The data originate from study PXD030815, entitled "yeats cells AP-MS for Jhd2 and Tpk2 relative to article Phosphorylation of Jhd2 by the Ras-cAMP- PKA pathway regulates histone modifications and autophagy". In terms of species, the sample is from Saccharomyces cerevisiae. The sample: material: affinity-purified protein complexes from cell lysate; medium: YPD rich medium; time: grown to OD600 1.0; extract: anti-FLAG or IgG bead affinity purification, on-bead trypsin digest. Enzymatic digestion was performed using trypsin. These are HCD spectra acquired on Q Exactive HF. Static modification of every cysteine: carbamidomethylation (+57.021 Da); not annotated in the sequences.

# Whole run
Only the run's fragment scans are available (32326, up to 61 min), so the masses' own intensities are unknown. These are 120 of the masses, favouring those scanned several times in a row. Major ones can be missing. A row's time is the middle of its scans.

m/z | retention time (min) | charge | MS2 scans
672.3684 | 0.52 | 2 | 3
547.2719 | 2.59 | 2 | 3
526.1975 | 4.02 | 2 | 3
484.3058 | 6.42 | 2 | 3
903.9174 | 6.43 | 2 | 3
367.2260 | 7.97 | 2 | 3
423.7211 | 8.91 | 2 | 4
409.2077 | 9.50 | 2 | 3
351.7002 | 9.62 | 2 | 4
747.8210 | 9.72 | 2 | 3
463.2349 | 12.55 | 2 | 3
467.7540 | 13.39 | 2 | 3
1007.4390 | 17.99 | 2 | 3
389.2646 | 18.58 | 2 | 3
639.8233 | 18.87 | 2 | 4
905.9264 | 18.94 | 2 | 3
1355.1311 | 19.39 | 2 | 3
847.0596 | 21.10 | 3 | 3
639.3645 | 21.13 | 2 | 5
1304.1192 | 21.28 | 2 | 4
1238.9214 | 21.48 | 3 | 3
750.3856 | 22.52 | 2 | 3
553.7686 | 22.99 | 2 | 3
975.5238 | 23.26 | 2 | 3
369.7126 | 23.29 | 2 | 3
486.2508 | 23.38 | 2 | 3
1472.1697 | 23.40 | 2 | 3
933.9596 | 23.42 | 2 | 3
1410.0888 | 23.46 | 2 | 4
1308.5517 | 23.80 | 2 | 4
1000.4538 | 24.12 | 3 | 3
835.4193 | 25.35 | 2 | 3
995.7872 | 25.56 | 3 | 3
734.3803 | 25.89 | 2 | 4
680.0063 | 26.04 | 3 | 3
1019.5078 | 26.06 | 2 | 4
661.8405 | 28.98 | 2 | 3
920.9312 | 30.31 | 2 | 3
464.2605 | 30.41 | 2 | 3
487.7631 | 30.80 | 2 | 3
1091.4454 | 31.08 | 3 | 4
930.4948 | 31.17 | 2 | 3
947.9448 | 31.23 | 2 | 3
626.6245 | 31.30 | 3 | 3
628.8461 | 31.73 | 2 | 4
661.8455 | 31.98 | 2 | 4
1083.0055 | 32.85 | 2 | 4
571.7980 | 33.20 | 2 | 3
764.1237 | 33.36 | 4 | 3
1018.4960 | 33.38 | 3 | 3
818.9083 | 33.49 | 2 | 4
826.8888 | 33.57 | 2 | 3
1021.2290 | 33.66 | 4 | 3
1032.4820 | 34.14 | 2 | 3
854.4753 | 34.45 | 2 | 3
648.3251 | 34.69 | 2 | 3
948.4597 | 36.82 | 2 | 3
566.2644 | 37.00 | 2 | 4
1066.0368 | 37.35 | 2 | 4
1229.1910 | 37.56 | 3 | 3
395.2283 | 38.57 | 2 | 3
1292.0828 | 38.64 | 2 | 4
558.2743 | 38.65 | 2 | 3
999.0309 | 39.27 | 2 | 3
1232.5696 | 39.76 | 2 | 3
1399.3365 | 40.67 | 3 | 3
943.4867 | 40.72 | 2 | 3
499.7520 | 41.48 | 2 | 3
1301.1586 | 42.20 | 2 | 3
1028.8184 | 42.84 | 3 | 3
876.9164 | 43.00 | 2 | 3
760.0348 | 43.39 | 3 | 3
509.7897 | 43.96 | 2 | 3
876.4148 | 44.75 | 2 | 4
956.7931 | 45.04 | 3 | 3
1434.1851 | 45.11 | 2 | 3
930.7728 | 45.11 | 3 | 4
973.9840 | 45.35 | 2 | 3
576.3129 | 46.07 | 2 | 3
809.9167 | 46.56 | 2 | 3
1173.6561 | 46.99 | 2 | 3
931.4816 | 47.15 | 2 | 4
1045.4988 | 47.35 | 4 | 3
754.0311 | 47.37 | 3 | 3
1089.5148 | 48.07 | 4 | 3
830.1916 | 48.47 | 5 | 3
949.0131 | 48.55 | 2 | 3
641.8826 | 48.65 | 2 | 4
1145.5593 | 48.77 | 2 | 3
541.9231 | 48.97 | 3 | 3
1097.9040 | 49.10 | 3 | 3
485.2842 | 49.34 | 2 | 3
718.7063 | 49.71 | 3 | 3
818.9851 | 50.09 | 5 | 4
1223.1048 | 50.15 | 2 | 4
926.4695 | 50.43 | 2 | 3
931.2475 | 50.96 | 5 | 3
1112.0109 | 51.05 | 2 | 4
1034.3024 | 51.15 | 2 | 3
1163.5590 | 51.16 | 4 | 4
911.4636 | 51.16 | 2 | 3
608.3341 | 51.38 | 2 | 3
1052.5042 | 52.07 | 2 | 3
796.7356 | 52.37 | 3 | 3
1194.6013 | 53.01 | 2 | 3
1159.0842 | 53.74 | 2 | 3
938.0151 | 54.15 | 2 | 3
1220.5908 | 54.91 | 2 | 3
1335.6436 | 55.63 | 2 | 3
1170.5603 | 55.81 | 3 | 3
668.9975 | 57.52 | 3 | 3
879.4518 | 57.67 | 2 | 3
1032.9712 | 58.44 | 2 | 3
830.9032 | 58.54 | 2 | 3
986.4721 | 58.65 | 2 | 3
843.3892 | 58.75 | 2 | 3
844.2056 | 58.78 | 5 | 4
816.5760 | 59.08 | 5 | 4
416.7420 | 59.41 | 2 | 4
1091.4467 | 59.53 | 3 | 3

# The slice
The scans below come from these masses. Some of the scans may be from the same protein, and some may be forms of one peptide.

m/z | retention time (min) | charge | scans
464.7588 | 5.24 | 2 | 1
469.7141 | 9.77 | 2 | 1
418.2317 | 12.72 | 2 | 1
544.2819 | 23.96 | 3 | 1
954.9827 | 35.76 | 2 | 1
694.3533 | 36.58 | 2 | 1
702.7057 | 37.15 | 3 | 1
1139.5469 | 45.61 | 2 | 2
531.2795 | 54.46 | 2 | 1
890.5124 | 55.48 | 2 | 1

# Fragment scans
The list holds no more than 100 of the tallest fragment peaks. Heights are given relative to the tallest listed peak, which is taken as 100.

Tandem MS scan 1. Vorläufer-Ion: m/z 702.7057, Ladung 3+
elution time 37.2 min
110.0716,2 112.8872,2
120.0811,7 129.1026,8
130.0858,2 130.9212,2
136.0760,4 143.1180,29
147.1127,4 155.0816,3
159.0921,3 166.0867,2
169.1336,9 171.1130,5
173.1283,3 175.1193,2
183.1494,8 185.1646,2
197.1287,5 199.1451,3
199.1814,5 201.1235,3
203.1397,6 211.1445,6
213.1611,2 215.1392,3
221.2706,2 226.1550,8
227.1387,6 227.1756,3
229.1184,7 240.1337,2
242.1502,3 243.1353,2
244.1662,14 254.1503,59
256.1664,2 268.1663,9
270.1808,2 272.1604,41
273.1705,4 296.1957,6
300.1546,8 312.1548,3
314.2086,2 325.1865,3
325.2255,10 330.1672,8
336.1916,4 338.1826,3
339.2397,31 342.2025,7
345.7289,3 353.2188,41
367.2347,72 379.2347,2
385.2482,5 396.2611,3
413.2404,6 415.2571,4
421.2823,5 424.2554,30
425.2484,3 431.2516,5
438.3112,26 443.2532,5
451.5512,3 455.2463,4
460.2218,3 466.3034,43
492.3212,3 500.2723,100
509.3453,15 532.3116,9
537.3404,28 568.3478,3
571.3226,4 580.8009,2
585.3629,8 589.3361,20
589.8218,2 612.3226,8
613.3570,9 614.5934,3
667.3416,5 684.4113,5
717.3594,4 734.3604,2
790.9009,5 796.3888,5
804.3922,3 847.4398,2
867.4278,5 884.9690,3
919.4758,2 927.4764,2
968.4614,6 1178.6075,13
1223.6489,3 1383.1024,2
Annotated peaks: 147.1127 y1 +K, 1223.6489 y11, 612.3226 y11(2+), 734.3604 y13(2+) +DE, 790.9009 y14(2+) +L, 847.4398 y15(2+) +L, 300.1546 b3 +ADI, 413.2404 b4 +L, 129.1026 y1-18, 130.0858 y1-17, 1178.6075 b11-17, 272.1604 a3, 385.2482 a4, 110.0716 imm H
Possible peptides:
  ADILLLDEPTNHLDVSNVK [90%]
Protein: [NU+] prion formation protein 1 (NEW1, Q08972)

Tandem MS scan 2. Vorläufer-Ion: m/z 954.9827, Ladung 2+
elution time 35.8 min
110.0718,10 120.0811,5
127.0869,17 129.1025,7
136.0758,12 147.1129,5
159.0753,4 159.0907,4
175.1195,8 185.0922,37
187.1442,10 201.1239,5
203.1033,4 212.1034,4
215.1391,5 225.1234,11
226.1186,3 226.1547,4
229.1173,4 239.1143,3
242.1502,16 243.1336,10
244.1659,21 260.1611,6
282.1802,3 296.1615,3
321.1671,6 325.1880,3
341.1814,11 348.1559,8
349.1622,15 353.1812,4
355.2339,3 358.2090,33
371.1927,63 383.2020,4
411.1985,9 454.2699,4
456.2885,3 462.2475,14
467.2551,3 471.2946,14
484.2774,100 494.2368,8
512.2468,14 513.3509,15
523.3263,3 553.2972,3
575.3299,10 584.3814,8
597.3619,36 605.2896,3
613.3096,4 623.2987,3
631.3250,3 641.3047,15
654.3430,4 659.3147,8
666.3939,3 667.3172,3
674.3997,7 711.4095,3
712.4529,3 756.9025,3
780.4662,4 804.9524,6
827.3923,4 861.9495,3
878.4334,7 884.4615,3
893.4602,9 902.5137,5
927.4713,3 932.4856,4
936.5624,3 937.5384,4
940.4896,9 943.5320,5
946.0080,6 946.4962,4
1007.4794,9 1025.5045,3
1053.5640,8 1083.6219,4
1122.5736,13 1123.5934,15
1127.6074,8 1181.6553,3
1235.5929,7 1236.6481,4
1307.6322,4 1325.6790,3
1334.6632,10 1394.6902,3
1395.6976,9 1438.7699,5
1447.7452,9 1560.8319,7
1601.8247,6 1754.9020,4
Annotated peaks: 175.1195 y1 +R, 878.4334 y7, 1007.4794 y8 +E, 1235.5929 y10 +LD, 1334.6632 y11 +V, 1447.7452 y12 +L, 1560.8319 y13 +L, 212.1034 b2 +NP, 349.1622 b3 +H, 462.2475 b4 +L, 575.3299 b5 +L, 674.3997 b6 +V, 902.5137 b8 +LD, 659.3147 y11-17(2+), 1325.6790 b12-18, 1601.8247 b14-18, 321.1671 a3, 110.0718 imm H, 136.0758 imm Y
Possible peptides:
  NPHLLVLDEPTNYLDR [85%]
Protein: [NU+] prion formation protein 1 (NEW1, Q08972)

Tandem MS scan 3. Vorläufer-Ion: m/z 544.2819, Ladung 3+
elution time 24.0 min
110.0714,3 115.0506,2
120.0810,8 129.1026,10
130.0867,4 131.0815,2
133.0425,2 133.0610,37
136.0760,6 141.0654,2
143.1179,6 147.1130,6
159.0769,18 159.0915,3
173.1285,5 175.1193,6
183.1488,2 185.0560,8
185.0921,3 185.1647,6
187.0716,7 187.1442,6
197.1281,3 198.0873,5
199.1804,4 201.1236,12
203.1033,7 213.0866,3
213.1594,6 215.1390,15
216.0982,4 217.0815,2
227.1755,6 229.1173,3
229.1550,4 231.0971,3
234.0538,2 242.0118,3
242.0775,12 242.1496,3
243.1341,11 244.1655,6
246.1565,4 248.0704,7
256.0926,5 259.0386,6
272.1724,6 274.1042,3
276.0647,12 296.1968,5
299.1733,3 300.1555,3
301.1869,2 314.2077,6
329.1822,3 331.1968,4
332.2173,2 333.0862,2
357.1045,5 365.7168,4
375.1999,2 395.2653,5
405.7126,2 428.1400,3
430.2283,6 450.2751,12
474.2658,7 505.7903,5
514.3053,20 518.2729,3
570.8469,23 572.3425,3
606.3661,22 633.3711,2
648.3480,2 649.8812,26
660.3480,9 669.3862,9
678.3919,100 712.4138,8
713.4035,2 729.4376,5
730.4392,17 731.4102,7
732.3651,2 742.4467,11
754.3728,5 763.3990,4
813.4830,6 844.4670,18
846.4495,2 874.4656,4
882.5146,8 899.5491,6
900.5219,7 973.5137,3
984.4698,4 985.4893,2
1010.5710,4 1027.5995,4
Annotated peaks: 175.1193 y1 +R, 272.1724 y2 +P, 729.4376 y6, 899.5491 y8 +GI, 450.2751 y8(2+), 1027.5995 y9 +Q, 514.3053 y9(2+), 570.8469 y10(2+) +L, 606.3661 y11(2+) +A, 649.8812 y12(2+) +S, 678.3919 y13(2+) +G, 276.0647 b2 +DC, 333.0862 b3 +G, 712.4138 y6-17, 882.5146 y8-17, 1010.5710 y9-17, 505.7903 y9-17(2+), 669.3862 y13-18(2+), 248.0704 a2, 198.0873 int. GSA-18, 216.0982 int. GSA, 299.1733 int. LQG, 329.1822 int. GSAL, 133.0425 imm C(cam)
Possible peptides:
  DCGSALQGISTLRPR [99%]
Protein: Large ribosomal subunit protein eL34A (RPL34A, P87262) (or a close relative)

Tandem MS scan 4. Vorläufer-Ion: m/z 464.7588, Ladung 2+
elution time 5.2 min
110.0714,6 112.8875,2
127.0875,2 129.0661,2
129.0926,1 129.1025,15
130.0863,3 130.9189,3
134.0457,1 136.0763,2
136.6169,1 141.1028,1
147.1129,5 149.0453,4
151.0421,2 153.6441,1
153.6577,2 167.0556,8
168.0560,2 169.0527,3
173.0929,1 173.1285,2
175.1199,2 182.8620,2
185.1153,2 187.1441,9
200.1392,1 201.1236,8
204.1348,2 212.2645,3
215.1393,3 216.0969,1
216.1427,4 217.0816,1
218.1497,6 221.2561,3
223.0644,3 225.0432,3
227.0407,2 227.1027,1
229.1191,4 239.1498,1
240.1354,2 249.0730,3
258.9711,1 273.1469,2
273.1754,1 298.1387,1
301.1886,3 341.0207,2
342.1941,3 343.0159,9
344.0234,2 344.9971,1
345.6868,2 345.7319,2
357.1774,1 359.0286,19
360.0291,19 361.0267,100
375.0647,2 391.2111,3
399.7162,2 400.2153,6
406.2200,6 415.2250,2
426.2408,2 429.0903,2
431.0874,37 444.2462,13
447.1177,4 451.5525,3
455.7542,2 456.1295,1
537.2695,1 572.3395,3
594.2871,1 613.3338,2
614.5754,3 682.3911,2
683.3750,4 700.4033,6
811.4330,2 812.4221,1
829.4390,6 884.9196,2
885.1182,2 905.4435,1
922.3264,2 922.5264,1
Annotated peaks: 147.1129 y1 +K, 218.1497 y2 +A, 444.2462 y4 +PE, 572.3395 y5 +K, 700.4033 y6 +Q, 829.4390 y7 +E, 415.2250 y7(2+), 229.1191 b2 +VE, 357.1774 b3 +Q, 129.1025 y1-18, 130.0863 y1-17, 200.1392 y2-18, 426.2408 y4-18, 682.3911 y6-18, 683.3750 y6-17, 342.1941 y6-17(2+), 811.4330 y7-18, 812.4221 y7-17, 406.2200 y7-18(2+), 201.1236 a2, 455.7542 precursor-18(2+)
Possible peptides:
  VEQKPEAK [99%]
Protein: [NU+] prion formation protein 1 (NEW1, Q08972)

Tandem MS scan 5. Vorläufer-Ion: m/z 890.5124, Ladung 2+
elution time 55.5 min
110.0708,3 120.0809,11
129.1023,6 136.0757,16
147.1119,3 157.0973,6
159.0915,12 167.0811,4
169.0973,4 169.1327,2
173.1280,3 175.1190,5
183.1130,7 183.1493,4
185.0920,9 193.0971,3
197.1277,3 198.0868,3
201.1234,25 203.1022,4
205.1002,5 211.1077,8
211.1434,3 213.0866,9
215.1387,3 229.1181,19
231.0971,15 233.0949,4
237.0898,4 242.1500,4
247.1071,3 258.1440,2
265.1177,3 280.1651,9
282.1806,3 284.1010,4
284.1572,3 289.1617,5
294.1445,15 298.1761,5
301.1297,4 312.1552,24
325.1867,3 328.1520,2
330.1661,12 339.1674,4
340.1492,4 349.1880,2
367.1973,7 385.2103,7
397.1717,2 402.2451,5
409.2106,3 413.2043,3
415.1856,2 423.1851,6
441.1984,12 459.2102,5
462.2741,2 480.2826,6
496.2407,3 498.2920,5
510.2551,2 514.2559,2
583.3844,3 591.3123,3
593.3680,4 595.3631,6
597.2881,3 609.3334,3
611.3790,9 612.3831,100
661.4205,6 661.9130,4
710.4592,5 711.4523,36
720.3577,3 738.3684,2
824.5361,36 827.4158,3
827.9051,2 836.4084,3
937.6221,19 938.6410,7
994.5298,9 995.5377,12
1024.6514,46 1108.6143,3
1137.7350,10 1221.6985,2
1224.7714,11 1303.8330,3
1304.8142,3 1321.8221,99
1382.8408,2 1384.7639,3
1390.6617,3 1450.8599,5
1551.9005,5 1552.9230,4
Annotated peaks: 175.1190 y1 +R, 289.1617 y2 +N, 402.2451 y3 +L, 612.3831 y5 +PI, 711.4523 y6 +V, 824.5361 y7 +L, 937.6221 y8 +L, 1024.6514 y9 +S, 1137.7350 y10 +L, 1224.7714 y11 +S, 1321.8221 y12 +P, 661.4205 y12(2+), 1450.8599 y13 +E, 1551.9005 y14 +T, 229.1181 b2 +EV, 330.1661 b3 +T, 459.2102 b4 +E, 211.1077 b2-18, 312.1552 b3-18, 441.1984 b4-18, 738.3684 b7-18, 201.1234 a2, 157.0973 int. PS-28, 167.0811 int. PS-18, 169.1327 int. VP-28, 183.1493 int. PI-28, 185.0920 int. PS, 197.1277 int. VP, 203.1022 int. TE-28, 211.1434 int. PI, 213.0866 int. TE-18, 231.0971 int. TE, 280.1651 int. PSL-18, 298.1761 int. PSL, 328.1520 int. TEP, 385.2103 int. PSLS, 415.1856 int. TEPS, 498.2920 int. PSLSL, 611.3790 int. PSLSLL
Possible peptides:
  EVTEPSLSLLVPILNR [99%]
Protein: [NU+] prion formation protein 1 (NEW1, Q08972)

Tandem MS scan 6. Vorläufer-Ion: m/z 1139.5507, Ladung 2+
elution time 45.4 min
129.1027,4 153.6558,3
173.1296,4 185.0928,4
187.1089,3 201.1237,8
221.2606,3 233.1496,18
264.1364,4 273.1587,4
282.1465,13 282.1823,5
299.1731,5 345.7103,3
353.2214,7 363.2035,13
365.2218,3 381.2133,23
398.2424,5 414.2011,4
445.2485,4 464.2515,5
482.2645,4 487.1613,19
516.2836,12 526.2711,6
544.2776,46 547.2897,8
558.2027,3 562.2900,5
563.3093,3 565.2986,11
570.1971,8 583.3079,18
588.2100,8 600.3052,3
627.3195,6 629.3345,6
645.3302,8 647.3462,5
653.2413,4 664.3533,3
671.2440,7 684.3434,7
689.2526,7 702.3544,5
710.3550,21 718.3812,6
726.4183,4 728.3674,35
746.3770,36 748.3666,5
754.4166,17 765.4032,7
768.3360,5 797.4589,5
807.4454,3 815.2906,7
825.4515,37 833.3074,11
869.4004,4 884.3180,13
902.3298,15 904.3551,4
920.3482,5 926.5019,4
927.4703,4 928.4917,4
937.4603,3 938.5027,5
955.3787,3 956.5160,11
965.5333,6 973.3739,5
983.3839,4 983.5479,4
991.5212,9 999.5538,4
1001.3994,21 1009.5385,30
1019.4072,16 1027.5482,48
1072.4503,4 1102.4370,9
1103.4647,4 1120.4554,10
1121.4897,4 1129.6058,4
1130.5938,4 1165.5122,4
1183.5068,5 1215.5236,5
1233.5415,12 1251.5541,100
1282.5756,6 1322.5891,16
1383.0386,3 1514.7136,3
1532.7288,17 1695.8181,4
Annotated peaks: 233.1496 y2 +TL, 563.3093 y6, 664.3533 y7 +T, 765.4032 y8 +T, 937.4603 y10 +GD, 1251.5541 y13 +PGC, 1322.5891 y14 +A, 1532.7288 y16 +PL, 1695.8181 y17 +Y, 583.3079 b6, 746.3770 b7 +Y, 956.5160 b9 +PL, 1027.5482 b10 +A, 1233.5415 y13-18, 1514.7136 y16-18, 185.0928 b2-18, 282.1465 b3-18, 565.2986 b6-18, 728.3674 b7-18, 938.5027 b9-18, 1009.5385 b10-18, 718.3812 a7, 999.5538 a10, 173.1296 int. VT-28, 187.1089 int. SV, 201.1237 int. VT, 282.1823 int. PLA, 381.2133 int. PPSV, 445.2485 int. YPLA, 487.1613 int. PGCGD, 544.2776 int. PPSVY, 588.2100 int. PGCGDT
Possible peptides:
  TTPPSVYPLAPGCGDTTGSSVTL [90%]

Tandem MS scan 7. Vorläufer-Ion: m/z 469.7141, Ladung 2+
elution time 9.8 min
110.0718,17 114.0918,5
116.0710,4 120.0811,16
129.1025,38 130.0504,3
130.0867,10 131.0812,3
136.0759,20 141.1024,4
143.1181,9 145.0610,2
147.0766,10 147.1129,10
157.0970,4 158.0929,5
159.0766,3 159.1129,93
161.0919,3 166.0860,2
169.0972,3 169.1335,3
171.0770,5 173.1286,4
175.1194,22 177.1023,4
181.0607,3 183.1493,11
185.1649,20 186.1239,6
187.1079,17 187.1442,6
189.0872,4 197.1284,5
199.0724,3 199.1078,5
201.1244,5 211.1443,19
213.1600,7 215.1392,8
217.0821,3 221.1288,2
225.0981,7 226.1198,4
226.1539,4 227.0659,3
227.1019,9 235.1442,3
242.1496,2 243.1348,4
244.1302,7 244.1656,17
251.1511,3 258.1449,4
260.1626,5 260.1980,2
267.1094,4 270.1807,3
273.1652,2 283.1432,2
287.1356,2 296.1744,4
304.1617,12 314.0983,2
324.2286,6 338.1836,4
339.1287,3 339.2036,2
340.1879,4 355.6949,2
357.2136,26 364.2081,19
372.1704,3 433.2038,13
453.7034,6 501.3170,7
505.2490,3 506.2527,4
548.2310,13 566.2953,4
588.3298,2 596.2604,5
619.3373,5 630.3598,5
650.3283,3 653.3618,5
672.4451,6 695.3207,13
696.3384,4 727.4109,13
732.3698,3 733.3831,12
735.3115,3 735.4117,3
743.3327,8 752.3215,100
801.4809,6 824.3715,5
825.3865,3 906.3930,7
Annotated peaks: 175.1194 y1 +R, 304.1617 y2 +E, 433.2038 y3 +E, 548.2310 y4 +D, 752.3215 y6 +GF, 187.1079 b2 +SV, 244.1302 b3 +G, 158.0929 y1-17, 287.1356 y2-17, 169.0972 b2-18, 226.1198 b3-18, 159.1129 a2, 120.0811 imm F
Possible peptides:
  SVGFDEER [99%]
Protein: [NU+] prion formation protein 1 (NEW1, Q08972)

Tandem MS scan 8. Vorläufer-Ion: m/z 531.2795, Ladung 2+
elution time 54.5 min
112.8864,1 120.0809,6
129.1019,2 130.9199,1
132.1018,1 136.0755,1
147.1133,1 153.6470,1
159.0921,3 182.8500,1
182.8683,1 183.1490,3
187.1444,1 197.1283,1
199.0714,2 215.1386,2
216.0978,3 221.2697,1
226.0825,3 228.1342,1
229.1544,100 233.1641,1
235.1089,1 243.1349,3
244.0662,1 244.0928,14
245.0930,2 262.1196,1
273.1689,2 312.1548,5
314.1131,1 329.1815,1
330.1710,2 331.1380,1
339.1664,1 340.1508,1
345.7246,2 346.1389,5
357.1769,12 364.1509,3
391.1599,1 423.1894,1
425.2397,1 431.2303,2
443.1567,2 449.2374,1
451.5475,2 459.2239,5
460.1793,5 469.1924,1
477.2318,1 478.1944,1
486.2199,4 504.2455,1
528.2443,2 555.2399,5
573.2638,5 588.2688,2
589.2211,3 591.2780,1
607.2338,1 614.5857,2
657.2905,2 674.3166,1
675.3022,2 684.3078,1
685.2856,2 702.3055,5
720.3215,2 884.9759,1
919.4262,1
Annotated peaks: 132.1018 y1 +L, 229.1544 y2 +P, 244.0928 b2 +NE, 357.1769 b3 +I, 486.2199 b4 +E, 720.3215 b6 +SF, 226.0825 b2-18, 339.1664 b3-18, 340.1508 b3-17, 469.1924 b4-17, 555.2399 b5-18, 702.3055 b6-18, 216.0978 a2, 329.1815 a3, 215.1386 int. EI-28, 235.1089 int. SF, 243.1349 int. EI, 346.1389 int. ESF-18, 364.1509 int. ESF, 477.2318 int. IESF, 120.0809 imm F
Possible peptides:
  NEIESFIPL [99%]
Protein: [NU+] prion formation protein 1 (NEW1, Q08972)

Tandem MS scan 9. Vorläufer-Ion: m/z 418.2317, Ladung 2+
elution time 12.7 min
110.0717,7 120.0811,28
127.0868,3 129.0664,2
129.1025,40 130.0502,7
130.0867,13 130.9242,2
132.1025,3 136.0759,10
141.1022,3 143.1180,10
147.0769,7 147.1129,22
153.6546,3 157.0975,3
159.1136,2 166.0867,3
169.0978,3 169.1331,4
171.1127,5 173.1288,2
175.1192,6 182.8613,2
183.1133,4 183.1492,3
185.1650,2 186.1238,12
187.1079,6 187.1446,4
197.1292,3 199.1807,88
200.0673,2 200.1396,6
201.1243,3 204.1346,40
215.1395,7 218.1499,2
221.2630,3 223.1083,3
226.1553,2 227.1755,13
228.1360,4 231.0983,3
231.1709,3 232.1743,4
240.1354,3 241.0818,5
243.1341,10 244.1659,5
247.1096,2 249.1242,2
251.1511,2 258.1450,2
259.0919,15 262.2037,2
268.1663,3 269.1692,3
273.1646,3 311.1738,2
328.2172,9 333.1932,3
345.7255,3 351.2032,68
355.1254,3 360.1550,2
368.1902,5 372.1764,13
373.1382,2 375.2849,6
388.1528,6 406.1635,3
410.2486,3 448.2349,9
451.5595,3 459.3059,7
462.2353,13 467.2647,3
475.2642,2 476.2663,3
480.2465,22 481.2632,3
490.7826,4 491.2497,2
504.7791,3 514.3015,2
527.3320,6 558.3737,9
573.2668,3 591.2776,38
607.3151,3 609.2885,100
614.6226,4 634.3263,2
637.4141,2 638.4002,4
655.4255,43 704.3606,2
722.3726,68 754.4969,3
Annotated peaks: 147.1129 y1 +K, 204.1346 y2 +G, 351.2032 y3 +F, 480.2465 y4 +E, 609.2885 y5 +E, 722.3726 y6 +I, 227.1755 b2 +II, 129.1025 y1-18, 130.0867 y1-17, 186.1238 y2-18, 187.1079 y2-17, 333.1932 y3-18, 462.2353 y4-18, 591.2776 y5-18, 704.3606 y6-18, 199.1807 a2, 215.1395 int. IE-28, 231.0983 int. EE-28, 241.0818 int. EE-18, 243.1341 int. IE, 259.0919 int. EE, 372.1764 int. IEE, 388.1528 int. EEF-18, 406.1635 int. EEF, 120.0811 imm F
Possible peptides:
  IIEEFGK [99%]
Protein: [NU+] prion formation protein 1 (NEW1, Q08972)

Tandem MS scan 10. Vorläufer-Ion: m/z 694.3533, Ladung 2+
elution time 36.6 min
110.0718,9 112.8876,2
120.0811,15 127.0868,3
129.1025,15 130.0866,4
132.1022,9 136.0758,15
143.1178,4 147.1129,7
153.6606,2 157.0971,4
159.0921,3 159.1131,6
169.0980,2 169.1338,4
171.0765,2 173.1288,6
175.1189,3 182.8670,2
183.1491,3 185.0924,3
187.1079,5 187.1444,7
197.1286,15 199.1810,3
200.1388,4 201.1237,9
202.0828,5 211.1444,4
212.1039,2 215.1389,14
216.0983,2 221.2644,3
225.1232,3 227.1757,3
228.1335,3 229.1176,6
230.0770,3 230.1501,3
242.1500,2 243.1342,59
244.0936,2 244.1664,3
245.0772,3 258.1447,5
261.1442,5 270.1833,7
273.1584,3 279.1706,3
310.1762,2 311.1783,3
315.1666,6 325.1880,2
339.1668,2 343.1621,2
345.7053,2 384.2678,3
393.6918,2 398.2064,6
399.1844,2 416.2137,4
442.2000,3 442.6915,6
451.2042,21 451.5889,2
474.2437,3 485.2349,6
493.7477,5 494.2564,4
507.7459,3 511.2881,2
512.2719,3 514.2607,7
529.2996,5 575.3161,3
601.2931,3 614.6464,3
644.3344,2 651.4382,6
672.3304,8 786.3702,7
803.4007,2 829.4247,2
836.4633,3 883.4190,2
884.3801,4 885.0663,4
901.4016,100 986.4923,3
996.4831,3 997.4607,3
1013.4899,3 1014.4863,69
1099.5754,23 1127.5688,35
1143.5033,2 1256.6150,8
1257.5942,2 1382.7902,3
Annotated peaks: 132.1022 y1 +L, 261.1442 y2 +E, 514.2607 b4, 601.2931 b5 +S, 672.3304 b6 +A, 786.3702 b7 +N, 393.6918 b7(2+), 901.4016 b8 +D, 451.2042 b8(2+), 1014.4863 b9 +L, 507.7459 b9(2+), 1127.5688 b10 +L, 1256.6150 b11 +E, 243.1342 y2-18, 1257.5942 y11-17, 884.3801 b8-17, 442.2000 b8-18(2+), 442.6915 b8-17(2+), 996.4831 b9-18, 997.4607 b9-17, 644.3344 a6, 986.4923 a9, 1099.5754 a10, 199.1810 int. LL-28, 201.1237 int. DL-28, 202.0828 int. ND-28, 227.1757 int. LL, 229.1176 int. DL, 230.0770 int. ND, 245.0772 int. ED, 343.1621 int. NDL
Possible peptides:
  IREDSANDLLEL [99%]
Protein: [NU+] prion formation protein 1 (NEW1, Q08972)

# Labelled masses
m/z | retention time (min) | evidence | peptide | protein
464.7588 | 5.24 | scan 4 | VEQKPEAK | NEW1
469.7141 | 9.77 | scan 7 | SVGFDEER | NEW1
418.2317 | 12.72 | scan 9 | IIEEFGK | NEW1
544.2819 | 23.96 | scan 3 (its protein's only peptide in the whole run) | DCGSALQGISTLRPR | RPL34A (or a close relative) (rests on one peptide)
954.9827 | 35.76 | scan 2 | NPHLLVLDEPTNYLDR | NEW1
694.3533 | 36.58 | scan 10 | IREDSANDLLEL | NEW1
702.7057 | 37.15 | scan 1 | ADILLLDEPTNHLDVSNVK | NEW1
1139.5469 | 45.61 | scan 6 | TTPPSVYPLAPGCGDTTGSSVTL | -
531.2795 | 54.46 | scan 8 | NEIESFIPL | NEW1
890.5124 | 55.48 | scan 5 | EVTEPSLSLLVPILNR | NEW1

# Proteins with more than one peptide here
- Scans 1, 2, 4, 5, 7, 8, 9 and 10: 8 peptides of [NU+] prion formation protein 1 (NEW1, Q08972). These scans cover residues 164-170, 294-305, 377-392, 422-430, 673-680, 706-724, 774-781 and 1050-1065 of its 1196 residues.